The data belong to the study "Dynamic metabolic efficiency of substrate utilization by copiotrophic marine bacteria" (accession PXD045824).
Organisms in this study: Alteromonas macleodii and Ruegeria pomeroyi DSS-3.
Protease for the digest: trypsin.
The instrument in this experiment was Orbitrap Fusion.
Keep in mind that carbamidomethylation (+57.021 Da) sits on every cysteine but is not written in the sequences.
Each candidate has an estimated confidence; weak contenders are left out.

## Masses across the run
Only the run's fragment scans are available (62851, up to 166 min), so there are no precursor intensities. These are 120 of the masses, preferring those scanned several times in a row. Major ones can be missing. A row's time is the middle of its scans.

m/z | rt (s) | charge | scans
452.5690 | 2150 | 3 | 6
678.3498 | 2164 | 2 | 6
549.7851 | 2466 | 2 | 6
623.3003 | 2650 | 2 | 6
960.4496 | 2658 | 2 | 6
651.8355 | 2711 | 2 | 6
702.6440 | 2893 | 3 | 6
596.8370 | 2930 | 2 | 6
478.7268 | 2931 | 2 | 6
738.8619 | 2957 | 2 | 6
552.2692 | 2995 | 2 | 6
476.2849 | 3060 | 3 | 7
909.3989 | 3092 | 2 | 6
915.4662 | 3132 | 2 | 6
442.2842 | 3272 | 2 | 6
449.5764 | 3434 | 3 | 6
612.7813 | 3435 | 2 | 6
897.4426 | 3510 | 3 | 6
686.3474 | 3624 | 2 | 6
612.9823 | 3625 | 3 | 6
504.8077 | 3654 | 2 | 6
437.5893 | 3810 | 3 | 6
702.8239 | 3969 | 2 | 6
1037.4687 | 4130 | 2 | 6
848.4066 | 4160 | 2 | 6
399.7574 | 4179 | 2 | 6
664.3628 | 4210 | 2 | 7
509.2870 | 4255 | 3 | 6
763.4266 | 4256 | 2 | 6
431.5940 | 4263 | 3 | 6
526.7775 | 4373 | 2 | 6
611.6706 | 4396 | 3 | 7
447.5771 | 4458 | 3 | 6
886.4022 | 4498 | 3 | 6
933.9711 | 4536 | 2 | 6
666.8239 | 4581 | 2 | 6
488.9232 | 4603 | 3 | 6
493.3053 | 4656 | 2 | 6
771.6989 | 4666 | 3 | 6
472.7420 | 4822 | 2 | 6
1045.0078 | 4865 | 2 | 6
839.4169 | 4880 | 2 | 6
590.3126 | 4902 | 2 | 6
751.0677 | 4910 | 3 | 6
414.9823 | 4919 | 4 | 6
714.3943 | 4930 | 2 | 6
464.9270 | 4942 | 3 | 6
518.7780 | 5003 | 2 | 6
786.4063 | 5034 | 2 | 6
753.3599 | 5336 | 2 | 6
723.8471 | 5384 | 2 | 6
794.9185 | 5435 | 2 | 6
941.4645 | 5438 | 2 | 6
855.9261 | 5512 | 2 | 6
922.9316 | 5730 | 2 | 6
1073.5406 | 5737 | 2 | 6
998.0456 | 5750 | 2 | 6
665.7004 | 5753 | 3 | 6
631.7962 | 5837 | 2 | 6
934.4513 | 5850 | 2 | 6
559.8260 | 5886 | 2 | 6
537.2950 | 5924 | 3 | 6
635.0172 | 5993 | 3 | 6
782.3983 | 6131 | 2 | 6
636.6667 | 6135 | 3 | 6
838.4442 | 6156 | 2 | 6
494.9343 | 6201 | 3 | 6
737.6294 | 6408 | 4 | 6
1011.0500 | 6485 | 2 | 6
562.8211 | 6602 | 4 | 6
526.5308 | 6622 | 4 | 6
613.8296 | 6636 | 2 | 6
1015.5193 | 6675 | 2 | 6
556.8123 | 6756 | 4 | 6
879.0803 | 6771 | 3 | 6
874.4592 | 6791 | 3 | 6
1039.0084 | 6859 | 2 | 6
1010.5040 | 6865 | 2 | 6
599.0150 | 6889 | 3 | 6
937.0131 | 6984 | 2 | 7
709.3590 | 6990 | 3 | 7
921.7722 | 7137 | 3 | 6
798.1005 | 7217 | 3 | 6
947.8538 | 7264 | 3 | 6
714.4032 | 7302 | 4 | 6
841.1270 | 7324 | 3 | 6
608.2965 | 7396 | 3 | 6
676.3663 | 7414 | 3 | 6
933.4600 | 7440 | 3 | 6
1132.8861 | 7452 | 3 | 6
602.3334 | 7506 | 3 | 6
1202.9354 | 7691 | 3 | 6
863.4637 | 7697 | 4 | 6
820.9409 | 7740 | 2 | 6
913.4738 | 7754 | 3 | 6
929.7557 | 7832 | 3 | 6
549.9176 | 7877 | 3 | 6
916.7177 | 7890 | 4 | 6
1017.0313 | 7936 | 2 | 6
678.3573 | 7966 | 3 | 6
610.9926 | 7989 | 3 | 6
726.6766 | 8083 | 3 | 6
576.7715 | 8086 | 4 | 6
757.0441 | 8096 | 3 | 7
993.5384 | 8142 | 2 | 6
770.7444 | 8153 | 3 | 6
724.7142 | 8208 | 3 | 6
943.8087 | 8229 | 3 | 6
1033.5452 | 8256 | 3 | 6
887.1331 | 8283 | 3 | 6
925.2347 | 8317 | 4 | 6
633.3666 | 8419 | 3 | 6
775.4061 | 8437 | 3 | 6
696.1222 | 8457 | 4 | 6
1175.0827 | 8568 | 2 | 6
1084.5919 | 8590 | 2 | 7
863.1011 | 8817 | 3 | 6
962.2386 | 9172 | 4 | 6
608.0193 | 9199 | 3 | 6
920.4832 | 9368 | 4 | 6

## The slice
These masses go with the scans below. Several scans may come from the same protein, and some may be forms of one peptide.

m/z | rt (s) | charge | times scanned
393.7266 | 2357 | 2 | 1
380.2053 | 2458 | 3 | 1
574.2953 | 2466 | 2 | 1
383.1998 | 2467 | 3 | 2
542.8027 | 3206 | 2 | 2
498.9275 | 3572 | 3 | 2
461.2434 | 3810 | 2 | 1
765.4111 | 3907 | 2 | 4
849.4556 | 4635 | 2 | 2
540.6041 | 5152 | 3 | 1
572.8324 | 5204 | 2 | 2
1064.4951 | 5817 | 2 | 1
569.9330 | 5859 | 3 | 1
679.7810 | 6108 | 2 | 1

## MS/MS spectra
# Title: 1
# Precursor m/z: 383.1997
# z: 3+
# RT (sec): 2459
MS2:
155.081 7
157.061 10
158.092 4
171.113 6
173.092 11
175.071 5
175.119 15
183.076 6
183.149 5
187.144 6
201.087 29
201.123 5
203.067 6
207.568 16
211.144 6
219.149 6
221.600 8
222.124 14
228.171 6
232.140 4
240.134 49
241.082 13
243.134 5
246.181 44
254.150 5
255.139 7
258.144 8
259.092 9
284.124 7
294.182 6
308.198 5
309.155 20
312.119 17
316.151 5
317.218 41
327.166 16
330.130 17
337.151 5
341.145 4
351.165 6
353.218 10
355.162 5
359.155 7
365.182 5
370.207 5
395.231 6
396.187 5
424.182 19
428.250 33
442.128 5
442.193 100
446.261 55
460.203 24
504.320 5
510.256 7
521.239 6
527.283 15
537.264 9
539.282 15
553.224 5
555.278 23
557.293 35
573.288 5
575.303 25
What each peak is: 246.181 -> y2, 317.218 -> y3, 446.261 -> y4, 575.303 -> y5, 258.144 -> b2, 173.092 -> b3^2, 460.203 -> b4, 573.288 -> b5, 228.171 -> y2-18, 428.250 -> y4-18, 557.293 -> y5-18, 240.134 -> b2-18, 327.166 -> b3-18, 442.193 -> b4-18, 221.600 -> b4-18^2, 555.278 -> b5-18, 171.113 -> internal AV, 175.071 -> internal SD-28, 183.076 -> internal EA-18, 201.087 -> internal EA, 203.067 -> internal SD, 241.082 -> internal EE-18, 243.134 -> internal LE, 259.092 -> internal EE, 312.119 -> internal EEA-18, 316.151 -> internal SDL, 330.130 -> internal EEA
Interpretation: EKSDLEEAVK
Estimated probability: 0.99
Close rivals: none
Source protein: Chromosome partition protein Smc (smc, Q5LNH7)

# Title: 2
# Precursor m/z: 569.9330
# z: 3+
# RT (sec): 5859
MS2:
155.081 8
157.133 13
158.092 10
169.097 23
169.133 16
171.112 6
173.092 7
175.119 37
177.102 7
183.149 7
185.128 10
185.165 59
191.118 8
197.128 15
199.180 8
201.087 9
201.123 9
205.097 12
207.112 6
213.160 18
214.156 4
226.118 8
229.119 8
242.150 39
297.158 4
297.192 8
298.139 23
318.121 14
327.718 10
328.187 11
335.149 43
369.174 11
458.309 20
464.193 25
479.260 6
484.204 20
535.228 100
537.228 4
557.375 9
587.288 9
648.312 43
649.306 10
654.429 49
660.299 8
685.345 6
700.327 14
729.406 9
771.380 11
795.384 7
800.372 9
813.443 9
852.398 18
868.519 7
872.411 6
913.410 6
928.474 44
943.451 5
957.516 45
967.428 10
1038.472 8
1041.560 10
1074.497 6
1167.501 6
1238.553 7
What each peak is: 175.119 -> y1, 335.149 -> y2, 464.193 -> y3, 535.228 -> y4, 648.312 -> y5, 795.384 -> y6, 852.398 -> y7, 967.428 -> y8, 1038.472 -> y9, 1167.501 -> y10, 1238.553 -> y11, 242.150 -> b3, 913.410 -> b10, 158.092 -> y1-17, 318.121 -> y2-17, 214.156 -> a3, 298.139 -> internal PAE, 369.174 -> internal PAEA, 484.204 -> internal PAEAD
Interpretation: AGIMPAEADGFIAECR
Estimated probability: 0.99
Close rivals: none
Source protein: Pyridoxal phosphate homeostasis protein (SPO3429, Q5LMY3)
Further peaks fit a co-eluting peptide: LYRPQALDVPVLVAR (3+), giving 458.309 -> y4, 557.375 -> y5, 654.429 -> y6, 729.406 -> b6, 868.519 -> y8, 957.516 -> b8

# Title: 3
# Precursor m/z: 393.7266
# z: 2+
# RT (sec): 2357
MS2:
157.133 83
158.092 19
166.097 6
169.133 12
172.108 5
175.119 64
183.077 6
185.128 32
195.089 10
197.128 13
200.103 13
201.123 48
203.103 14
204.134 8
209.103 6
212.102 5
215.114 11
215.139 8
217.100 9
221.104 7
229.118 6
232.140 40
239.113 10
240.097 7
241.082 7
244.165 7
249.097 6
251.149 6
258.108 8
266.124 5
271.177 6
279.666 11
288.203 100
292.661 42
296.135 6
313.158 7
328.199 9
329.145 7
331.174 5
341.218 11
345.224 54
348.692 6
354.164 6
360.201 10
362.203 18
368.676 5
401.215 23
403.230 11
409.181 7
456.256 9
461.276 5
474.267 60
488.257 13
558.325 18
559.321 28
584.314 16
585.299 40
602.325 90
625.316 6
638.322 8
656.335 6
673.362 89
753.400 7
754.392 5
What each peak is: 175.119 -> y1, 232.140 -> y2, 345.224 -> y3, 474.267 -> y4, 602.325 -> y5, 673.362 -> y6, 185.128 -> b2, 158.092 -> y1-17, 215.114 -> y2-17, 328.199 -> y3-17, 456.256 -> y4-18, 584.314 -> y5-18, 585.299 -> y5-17, 292.661 -> y5-18^2, 656.335 -> y6-17, 157.133 -> a2, 172.108 -> internal AQ-28, 200.103 -> internal AQ, 240.097 -> internal QE-18, 258.108 -> internal QE, 329.145 -> internal AQE
Interpretation: LAQELGR
Estimated probability: 0.99
Close rivals: none
Source protein: Pyridoxal phosphate homeostasis protein (SPO3429, Q5LMY3)

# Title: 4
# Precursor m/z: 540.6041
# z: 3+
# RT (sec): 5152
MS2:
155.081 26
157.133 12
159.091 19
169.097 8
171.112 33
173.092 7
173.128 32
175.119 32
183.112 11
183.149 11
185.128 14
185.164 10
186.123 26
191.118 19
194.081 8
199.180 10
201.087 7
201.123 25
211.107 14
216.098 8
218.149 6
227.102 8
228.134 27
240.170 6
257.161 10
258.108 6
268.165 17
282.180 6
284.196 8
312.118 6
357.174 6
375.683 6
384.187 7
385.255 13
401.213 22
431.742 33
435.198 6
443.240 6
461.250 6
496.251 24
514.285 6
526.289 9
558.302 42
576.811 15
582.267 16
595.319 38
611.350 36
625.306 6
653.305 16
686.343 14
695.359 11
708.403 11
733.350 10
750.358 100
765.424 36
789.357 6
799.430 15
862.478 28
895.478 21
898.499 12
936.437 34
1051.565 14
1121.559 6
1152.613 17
What each peak is: 175.119 -> y1, 435.198 -> y3, 582.267 -> y4, 653.305 -> y5, 750.358 -> y6, 375.683 -> y6^2, 936.437 -> y7, 1121.559 -> y9, 228.134 -> b2, 357.174 -> b3, 211.107 -> b2-17, 257.161 -> internal AGK, 443.240 -> internal AGKW, 159.091 -> imm W
Interpretation: VQEAAGKWPAFMER
Estimated probability: 0.99
Close rivals: none
Source protein: Pyridoxal phosphate homeostasis protein (SPO3429, Q5LMY3)

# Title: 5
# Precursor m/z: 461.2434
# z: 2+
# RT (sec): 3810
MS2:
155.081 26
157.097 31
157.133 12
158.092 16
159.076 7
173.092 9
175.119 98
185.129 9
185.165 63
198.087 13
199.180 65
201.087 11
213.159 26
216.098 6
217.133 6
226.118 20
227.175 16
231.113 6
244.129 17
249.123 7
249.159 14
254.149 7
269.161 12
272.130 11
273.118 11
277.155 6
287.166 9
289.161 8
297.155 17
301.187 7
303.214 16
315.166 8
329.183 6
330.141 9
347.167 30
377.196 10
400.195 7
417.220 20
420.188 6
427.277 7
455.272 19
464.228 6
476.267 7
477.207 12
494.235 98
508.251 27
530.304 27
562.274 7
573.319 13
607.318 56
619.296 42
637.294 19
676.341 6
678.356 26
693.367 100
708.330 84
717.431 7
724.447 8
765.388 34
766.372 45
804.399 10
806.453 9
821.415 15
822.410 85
What each peak is: 175.119 -> y1, 347.167 -> y3, 494.235 -> y4, 607.318 -> y5, 678.356 -> y6, 765.388 -> y7, 822.410 -> y8, 157.097 -> b2, 244.129 -> b3, 315.166 -> b4, 158.092 -> y1-17, 273.118 -> y2-17, 330.141 -> y3-17, 477.207 -> y4-17, 804.399 -> y8-18, 226.118 -> b3-18, 297.155 -> b4-18, 157.133 -> internal AI-28, 159.076 -> internal SA, 185.129 -> internal AI, 198.087 -> internal GSA-18, 216.098 -> internal GSA, 329.183 -> internal GSAI
Interpretation: VGSAIFGDR
Estimated probability: 0.99
Close rivals: none
Source protein: Pyridoxal phosphate homeostasis protein (SPO3429, Q5LMY3)
Further peaks fit a co-eluting peptide: LIYLQNR (2+), giving 227.175 -> b2, 289.161 -> y2, 417.220 -> y3, 530.304 -> y4, 693.367 -> y5, 806.453 -> y6

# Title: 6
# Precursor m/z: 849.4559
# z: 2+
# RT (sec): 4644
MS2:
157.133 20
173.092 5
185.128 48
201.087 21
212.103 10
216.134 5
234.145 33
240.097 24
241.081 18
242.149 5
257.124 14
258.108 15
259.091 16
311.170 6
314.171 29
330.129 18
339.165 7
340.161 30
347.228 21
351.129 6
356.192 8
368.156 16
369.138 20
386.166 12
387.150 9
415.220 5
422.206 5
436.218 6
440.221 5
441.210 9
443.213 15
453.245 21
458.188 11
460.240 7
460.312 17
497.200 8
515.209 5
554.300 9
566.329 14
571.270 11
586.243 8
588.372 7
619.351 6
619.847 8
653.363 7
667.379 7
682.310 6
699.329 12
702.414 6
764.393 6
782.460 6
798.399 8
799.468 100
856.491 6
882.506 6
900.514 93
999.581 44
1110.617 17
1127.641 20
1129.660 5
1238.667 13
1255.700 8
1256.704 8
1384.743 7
What each peak is: 234.145 -> y2, 347.228 -> y3, 460.312 -> y4, 588.372 -> y5, 702.414 -> y6, 799.468 -> y7, 900.514 -> y8, 999.581 -> y9, 1127.641 -> y10, 1255.700 -> y11, 1384.743 -> y12, 185.128 -> b2, 314.171 -> b3, 443.213 -> b4, 571.270 -> b5, 699.329 -> b6, 798.399 -> b7, 216.134 -> y2-18, 882.506 -> y8-18, 1110.617 -> y10-17, 1238.667 -> y11-17, 619.351 -> y11-18^2, 682.310 -> b6-17, 157.133 -> a2, 415.220 -> a4, 173.092 -> internal AE-28, 201.087 -> internal AE, 212.103 -> internal PN, 240.097 -> internal EQ-18, 241.081 -> internal EE-18, 242.149 -> internal QL, 257.124 -> internal QQ, 258.108 -> internal EQ, 259.091 -> internal EE, 330.129 -> internal AEE, 340.161 -> internal PNQ, 356.192 -> internal QQV, 368.156 -> internal EQQ-18, 369.138 -> internal EEQ-18, 386.166 -> internal EQQ, 387.150 -> internal EEQ, 441.210 -> internal TPNQ, 453.245 -> internal PNQL, 458.188 -> internal AEEQ, 515.209 -> internal EEQQ, 566.329 -> internal PNQLL, 653.363 -> internal PNQLLS, 619.847 -> y11-18^2+i, 1256.704 -> y11+i
Interpretation: IAEEQQVTPNQLLSK
Estimated probability: 0.99
Close rivals: none
Source protein: Chromosome partition protein Smc (smc, Q5LNH7)

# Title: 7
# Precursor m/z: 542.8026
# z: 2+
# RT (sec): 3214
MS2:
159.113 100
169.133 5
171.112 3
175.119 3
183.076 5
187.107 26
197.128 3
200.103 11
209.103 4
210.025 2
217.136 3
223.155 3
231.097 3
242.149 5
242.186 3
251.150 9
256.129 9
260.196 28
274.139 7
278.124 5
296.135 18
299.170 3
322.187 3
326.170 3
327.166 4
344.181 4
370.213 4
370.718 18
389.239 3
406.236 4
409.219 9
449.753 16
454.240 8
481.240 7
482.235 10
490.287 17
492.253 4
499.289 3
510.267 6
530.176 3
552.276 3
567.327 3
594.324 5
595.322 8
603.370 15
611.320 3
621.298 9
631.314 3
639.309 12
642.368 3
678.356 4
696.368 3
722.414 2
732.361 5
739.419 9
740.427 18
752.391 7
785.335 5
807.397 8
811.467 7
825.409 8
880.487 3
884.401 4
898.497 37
What each peak is: 260.196 -> y2, 389.239 -> y3, 490.287 -> y4, 603.370 -> y5, 740.427 -> y6, 370.718 -> y6^2, 811.467 -> y7, 406.236 -> y7^2, 898.497 -> y8, 449.753 -> y8^2, 499.289 -> y9^2, 187.107 -> b2, 274.139 -> b3, 482.235 -> b5, 595.322 -> b6, 696.368 -> b7, 825.409 -> b8, 242.186 -> y2-18, 722.414 -> y6-18, 880.487 -> y8-18, 256.129 -> b3-18, 327.166 -> b4-18, 678.356 -> b7-18, 807.397 -> b8-18, 159.113 -> a2, 454.240 -> a5, 567.327 -> a6, 209.103 -> internal AH, 223.155 -> internal HL-28, 231.097 -> internal TE, 251.150 -> internal HL, 278.124 -> internal SAH-18, 296.135 -> internal SAH, 322.187 -> internal AHL, 326.170 -> internal LTE-18, 344.181 -> internal LTE, 409.219 -> internal SAHL, 481.240 -> internal HLTE
Interpretation: SVSAHLTELK
Estimated probability: 0.99
Close rivals: none
Source protein: DUF465 domain-containing protein (SPO0322, Q5LXB2)

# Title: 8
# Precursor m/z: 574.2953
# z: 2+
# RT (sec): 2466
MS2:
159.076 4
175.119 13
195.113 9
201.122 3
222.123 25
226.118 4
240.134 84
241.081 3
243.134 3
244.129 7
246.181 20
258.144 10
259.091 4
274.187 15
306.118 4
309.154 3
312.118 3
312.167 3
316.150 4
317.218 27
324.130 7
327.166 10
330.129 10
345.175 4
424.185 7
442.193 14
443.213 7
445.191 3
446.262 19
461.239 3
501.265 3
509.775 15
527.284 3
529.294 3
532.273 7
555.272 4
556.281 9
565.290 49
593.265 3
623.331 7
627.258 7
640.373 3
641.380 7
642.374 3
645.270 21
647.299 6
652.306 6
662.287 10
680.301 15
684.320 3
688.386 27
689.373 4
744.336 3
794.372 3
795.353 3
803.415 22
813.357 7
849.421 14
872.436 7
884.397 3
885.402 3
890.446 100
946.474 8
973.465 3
The same neutral mass as scan 1, at another charge and at about the same time. Shared peaks include that scan's b2, y2, y3 and y4.
What each peak is: 246.181 -> y2, 317.218 -> y3, 446.262 -> y4, 688.386 -> y6, 803.415 -> y7, 890.446 -> y8, 509.775 -> y9^2, 258.144 -> b2, 345.175 -> b3, 872.436 -> y8-18, 501.265 -> y9-17^2, 240.134 -> b2-18, 327.166 -> b3-18, 442.193 -> b4-18, 555.272 -> b5-18, 684.320 -> b6-18, 813.357 -> b7-18, 884.397 -> b8-18, 565.290 -> precursor-18^2, 241.081 -> internal EE-18, 243.134 -> internal LE, 259.091 -> internal EE, 312.118 -> internal EEA-18, 316.150 -> internal SDL, 330.129 -> internal EEA, 443.213 -> internal LEEA, 445.191 -> internal SDLE, 885.402 -> b8-18+i
Interpretation: EKSDLEEAVK
Estimated probability: 0.99
Close rivals: none
Source protein: Chromosome partition protein Smc (smc, Q5LNH7)
Further peaks fit a co-eluting peptide: GEHVDKQEFDAANEK (3+), giving 324.130 -> b3, 532.273 -> y5, 647.299 -> y6, 794.372 -> y7

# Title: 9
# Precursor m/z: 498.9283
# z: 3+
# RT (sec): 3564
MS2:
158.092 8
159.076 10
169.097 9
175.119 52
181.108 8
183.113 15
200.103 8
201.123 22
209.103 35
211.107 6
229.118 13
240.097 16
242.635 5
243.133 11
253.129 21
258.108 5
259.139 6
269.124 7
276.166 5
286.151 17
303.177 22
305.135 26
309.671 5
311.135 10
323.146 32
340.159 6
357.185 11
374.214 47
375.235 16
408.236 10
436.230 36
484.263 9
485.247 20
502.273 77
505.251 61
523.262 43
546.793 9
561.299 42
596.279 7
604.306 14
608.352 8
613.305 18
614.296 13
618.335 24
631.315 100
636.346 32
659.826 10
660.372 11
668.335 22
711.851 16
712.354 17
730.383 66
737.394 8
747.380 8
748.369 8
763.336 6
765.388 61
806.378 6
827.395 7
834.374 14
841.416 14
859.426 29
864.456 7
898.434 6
What each peak is: 175.119 -> y1, 303.177 -> y2, 374.214 -> y3, 502.273 -> y4, 631.315 -> y5, 730.383 -> y6, 859.426 -> y7, 209.103 -> b2, 323.146 -> b3, 436.230 -> b4, 523.262 -> b5, 636.346 -> b6, 765.388 -> b7, 864.456 -> b8, 158.092 -> y1-17, 286.151 -> y2-17, 357.185 -> y3-17, 484.263 -> y4-18, 485.247 -> y4-17, 613.305 -> y5-18, 841.416 -> y7-18, 305.135 -> b3-18, 505.251 -> b5-18, 253.129 -> b5-18^2, 618.335 -> b6-18, 309.671 -> b6-18^2, 747.380 -> b7-18, 748.369 -> b7-17, 181.108 -> a2, 408.236 -> a4, 608.352 -> a6, 737.394 -> a7, 183.113 -> internal LS-18, 200.103 -> internal QA, 201.123 -> internal LS, 211.107 -> internal EV-18, 229.118 -> internal EV, 240.097 -> internal EQ-18, 243.133 -> internal LE, 258.108 -> internal EQ
Interpretation: HANLSLEVEQAQR
Estimated probability: 0.99
Close rivals: none
Source protein: DUF465 domain-containing protein (SPO0322, Q5LXB2)

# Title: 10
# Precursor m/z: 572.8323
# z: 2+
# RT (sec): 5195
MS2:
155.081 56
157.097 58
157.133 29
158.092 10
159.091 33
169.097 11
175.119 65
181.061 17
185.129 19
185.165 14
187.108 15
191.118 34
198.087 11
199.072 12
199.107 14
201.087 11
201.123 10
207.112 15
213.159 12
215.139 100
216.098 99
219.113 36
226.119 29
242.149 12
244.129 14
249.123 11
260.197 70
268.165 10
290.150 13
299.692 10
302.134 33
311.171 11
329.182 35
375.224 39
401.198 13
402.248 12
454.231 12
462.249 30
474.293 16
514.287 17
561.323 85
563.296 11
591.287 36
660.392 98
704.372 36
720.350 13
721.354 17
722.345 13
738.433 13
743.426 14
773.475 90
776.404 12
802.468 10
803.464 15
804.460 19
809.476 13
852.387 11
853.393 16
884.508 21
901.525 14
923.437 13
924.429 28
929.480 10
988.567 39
What each peak is: 260.197 -> y2, 375.224 -> y3, 474.293 -> y4, 561.323 -> y5, 660.392 -> y6, 773.475 -> y7, 988.567 -> y9, 157.097 -> b2, 244.129 -> b3, 884.508 -> y8-17, 226.119 -> b3-18, 302.134 -> internal SVD, 311.171 -> internal SQL-18, 329.182 -> internal SQL
Interpretation: GVSQLVSVDLK
Estimated probability: 0.99
Close rivals: none
Source protein: Chromosome partition protein Smc (smc, Q5LNH7)

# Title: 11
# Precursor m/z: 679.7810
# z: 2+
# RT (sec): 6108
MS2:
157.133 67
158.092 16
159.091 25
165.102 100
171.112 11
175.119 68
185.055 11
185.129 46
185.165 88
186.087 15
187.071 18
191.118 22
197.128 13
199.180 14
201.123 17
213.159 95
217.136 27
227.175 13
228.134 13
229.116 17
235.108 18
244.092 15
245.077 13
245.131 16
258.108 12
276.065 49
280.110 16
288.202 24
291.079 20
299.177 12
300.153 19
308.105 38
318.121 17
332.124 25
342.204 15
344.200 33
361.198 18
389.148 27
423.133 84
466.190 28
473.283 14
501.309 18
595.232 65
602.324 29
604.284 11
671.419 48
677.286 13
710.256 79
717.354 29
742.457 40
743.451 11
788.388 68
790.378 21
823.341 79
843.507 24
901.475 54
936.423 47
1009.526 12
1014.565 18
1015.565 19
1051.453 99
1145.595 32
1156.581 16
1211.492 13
What each peak is: 175.119 -> y1, 466.190 -> y3, 595.232 -> y4, 710.256 -> y5, 823.341 -> y6, 936.423 -> y7, 1051.453 -> y8, 1211.492 -> y9, 308.105 -> b2, 423.133 -> b3, 158.092 -> y1-17, 318.121 -> y2-17, 280.110 -> a2, 342.204 -> internal DLL, 389.148 -> internal CDL
Interpretation: FCDLLDEMCR
Estimated probability: 0.99
Close rivals: none
Source protein: Chromosome partition protein Smc (smc, Q5LNH7)
Further peaks fit a co-eluting peptide: IVMLLADEANIR (2+), giving 213.159 -> b2, 288.202 -> y2, 344.200 -> b3, 473.283 -> y4, 602.324 -> y5, 717.354 -> y6, 788.388 -> y7, 901.475 -> y8, 1145.595 -> y10

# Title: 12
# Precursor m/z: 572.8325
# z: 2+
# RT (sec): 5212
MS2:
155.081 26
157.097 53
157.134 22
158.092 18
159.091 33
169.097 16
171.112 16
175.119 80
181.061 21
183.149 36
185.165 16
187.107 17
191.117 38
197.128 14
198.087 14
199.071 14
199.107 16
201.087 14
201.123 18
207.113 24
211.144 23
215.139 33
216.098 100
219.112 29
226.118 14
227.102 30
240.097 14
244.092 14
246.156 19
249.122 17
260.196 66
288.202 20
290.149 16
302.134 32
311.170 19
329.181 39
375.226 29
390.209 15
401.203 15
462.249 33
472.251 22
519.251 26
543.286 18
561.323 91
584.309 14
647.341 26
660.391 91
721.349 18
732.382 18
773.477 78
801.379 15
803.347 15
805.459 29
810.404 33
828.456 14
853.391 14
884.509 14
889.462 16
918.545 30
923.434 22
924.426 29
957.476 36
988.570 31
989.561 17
The same precursor as scan 10 and at about the same time. The peaks in common include that scan's b2, y2, y3, y5, y6, y7 and y9.
What each peak is: 260.196 -> y2, 375.226 -> y3, 561.323 -> y5, 660.391 -> y6, 773.477 -> y7, 988.570 -> y9, 157.097 -> b2, 884.509 -> y8-17, 226.118 -> b3-18, 302.134 -> internal SVD, 311.170 -> internal SQL-18, 329.181 -> internal SQL, 401.203 -> internal VSVD
Interpretation: GVSQLVSVDLK
Estimated probability: 0.99
Close rivals: none
Source protein: Chromosome partition protein Smc (smc, Q5LNH7)

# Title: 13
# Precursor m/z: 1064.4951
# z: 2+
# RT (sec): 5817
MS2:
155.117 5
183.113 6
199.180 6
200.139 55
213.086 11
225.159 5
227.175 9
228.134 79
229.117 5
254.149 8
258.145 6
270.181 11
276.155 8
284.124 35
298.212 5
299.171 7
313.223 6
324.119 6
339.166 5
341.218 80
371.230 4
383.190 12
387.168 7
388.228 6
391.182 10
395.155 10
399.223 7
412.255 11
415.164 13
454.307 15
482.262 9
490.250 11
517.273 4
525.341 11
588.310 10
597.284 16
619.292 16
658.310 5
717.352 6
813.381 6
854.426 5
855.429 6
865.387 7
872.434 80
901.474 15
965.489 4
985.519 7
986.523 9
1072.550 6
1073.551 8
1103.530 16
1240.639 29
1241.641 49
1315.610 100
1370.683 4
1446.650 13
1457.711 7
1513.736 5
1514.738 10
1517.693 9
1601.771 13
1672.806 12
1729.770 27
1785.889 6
What each peak is: 388.228 -> y3, 517.273 -> y4, 588.310 -> y5, 717.352 -> y6, 901.474 -> y8, 1103.530 -> y10, 1315.610 -> y12, 658.310 -> y12^2, 1446.650 -> y13, 1517.693 -> y14, 1729.770 -> y16, 865.387 -> y16^2, 270.181 -> b3, 399.223 -> b4, 813.381 -> b8, 371.230 -> a4, 284.124 -> internal PDA, 383.190 -> internal GVEP, 415.164 -> internal PDAM
Interpretation: LGVEPDAMPDSDALEAEVNR
Estimated probability: 0.99
Close rivals: none
Source protein: Chromosome partition protein Smc (smc, Q5LNH7)
Further peaks fit a co-eluting peptide: NIIIASGSEPASLPGVEVDEK (2+), giving 228.134 -> b2, 276.155 -> y2, 341.218 -> b3, 391.182 -> y3, 490.250 -> y4, 525.341 -> b5, 619.292 -> y5, 872.434 -> y8, 985.519 -> y9, 1072.550 -> y10, 1240.639 -> y12, 1513.736 -> y15

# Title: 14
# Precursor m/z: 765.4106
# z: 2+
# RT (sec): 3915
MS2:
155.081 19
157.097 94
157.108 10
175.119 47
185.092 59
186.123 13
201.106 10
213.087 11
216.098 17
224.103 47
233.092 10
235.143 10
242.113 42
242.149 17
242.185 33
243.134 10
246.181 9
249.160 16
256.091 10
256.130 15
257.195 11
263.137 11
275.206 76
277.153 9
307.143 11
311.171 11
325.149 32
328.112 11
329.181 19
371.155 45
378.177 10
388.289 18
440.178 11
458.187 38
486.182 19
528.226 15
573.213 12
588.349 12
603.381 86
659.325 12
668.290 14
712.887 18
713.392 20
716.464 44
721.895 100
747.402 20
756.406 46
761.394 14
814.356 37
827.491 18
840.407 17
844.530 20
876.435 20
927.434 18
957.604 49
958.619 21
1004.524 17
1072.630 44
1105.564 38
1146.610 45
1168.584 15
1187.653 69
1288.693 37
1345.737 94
What each peak is: 275.206 -> y2, 388.289 -> y3, 603.381 -> y5, 716.464 -> y6, 844.530 -> y7, 957.604 -> y8, 1072.630 -> y9, 1187.653 -> y10, 1288.693 -> y11, 1345.737 -> y12, 721.895 -> y13^2, 185.092 -> b2, 242.113 -> b3, 458.187 -> b5, 573.213 -> b6, 814.356 -> b8, 927.434 -> b9, 257.195 -> y2-18, 827.491 -> y7-17, 712.887 -> y13-18^2, 224.103 -> b3-18, 325.149 -> b4-18, 440.178 -> b5-18, 668.290 -> b7-18, 157.097 -> a2, 756.406 -> precursor-18^2, 155.081 -> internal PG, 216.098 -> internal SQ, 242.149 -> internal LQ, 242.185 -> internal LK, 256.130 -> internal PGT, 311.171 -> internal QIS-18, 329.181 -> internal QIS, 371.155 -> internal PGTD, 486.182 -> internal PGTDD, 713.392 -> y13-18^2+i
Interpretation: SPGTDDLQISQLKK
Estimated probability: 0.99
Close rivals: none
Source protein: DUF465 domain-containing protein (SPO0322, Q5LXB2)

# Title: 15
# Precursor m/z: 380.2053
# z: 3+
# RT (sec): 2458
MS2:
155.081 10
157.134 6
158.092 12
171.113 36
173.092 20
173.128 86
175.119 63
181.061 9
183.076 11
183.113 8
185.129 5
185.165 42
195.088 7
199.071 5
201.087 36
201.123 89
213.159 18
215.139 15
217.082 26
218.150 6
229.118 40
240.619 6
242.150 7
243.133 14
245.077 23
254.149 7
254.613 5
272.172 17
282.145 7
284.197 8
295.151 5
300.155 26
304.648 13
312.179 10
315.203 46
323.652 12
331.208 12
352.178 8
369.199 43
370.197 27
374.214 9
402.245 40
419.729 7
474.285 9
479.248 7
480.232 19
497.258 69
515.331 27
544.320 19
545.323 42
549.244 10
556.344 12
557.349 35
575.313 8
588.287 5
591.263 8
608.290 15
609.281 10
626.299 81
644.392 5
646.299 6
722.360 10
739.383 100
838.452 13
What each peak is: 175.119 -> y1, 312.179 -> y2, 369.199 -> y3, 497.258 -> y4, 626.299 -> y5, 739.383 -> y6, 370.197 -> y6^2, 838.452 -> y7, 419.729 -> y7^2, 229.118 -> b2, 300.155 -> b3, 158.092 -> y1-17, 295.151 -> y2-17, 479.248 -> y4-18, 480.232 -> y4-17, 240.619 -> y4-17^2, 608.290 -> y5-18, 304.648 -> y5-18^2, 722.360 -> y6-17, 282.145 -> b3-18, 201.123 -> a2, 171.113 -> internal AV, 173.092 -> internal EA-28, 183.076 -> internal EA-18, 185.165 -> internal VL-28, 195.088 -> internal GH, 201.087 -> internal EA, 213.159 -> internal VL, 215.139 -> internal LE-28, 243.133 -> internal LE, 284.197 -> internal AVL
Interpretation: VEAVLEQGHR via the M+1 peak
Estimated probability: 0.99
Close rivals: none
Source protein: Pyridoxal phosphate homeostasis protein (SPO3429, Q5LMY3)

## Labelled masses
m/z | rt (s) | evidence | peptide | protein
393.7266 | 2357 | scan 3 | LAQELGR | Pyridoxal phosphate homeostasis protein (Q5LMY3)
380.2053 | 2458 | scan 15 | VEAVLEQGHR via the M+1 peak | Pyridoxal phosphate homeostasis protein (Q5LMY3)
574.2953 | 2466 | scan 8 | EKSDLEEAVK | smc
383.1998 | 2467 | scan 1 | EKSDLEEAVK | smc
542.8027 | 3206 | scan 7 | SVSAHLTELK | DUF465 domain-containing protein (Q5LXB2)
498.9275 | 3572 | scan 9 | HANLSLEVEQAQR | DUF465 domain-containing protein (Q5LXB2)
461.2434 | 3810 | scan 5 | VGSAIFGDR | Pyridoxal phosphate homeostasis protein (Q5LMY3)
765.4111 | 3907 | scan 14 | SPGTDDLQISQLKK | DUF465 domain-containing protein (Q5LXB2)
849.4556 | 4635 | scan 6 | IAEEQQVTPNQLLSK | smc
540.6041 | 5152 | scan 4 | VQEAAGKWPAFMER | Pyridoxal phosphate homeostasis protein (Q5LMY3)
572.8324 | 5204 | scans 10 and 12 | GVSQLVSVDLK | smc
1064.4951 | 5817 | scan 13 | LGVEPDAMPDSDALEAEVNR | smc
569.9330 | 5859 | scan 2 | AGIMPAEADGFIAECR | Pyridoxal phosphate homeostasis protein (Q5LMY3)
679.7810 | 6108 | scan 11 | FCDLLDEMCR | smc

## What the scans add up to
- Scans 1, 6, 8, 10, 11, 12 and 13: 5 peptides of Chromosome partition protein Smc (smc, Q5LNH7). These scans cover residues 904-938, 970-979, 1094-1103 and 1134-1144 of its 1151 residues.
- Scans 2, 3, 4, 5 and 15: 5 peptides of Pyridoxal phosphate homeostasis protein (SPO3429, Q5LMY3). These scans cover residues 51-60, 67-80, 122-128, 145-160 and 219-227 of its 232 residues.
- Scans 7, 9 and 14: 3 peptides of DUF465 domain-containing protein (SPO0322, Q5LXB2). These scans cover residues 2-11 and 14-40 of its 54 residues.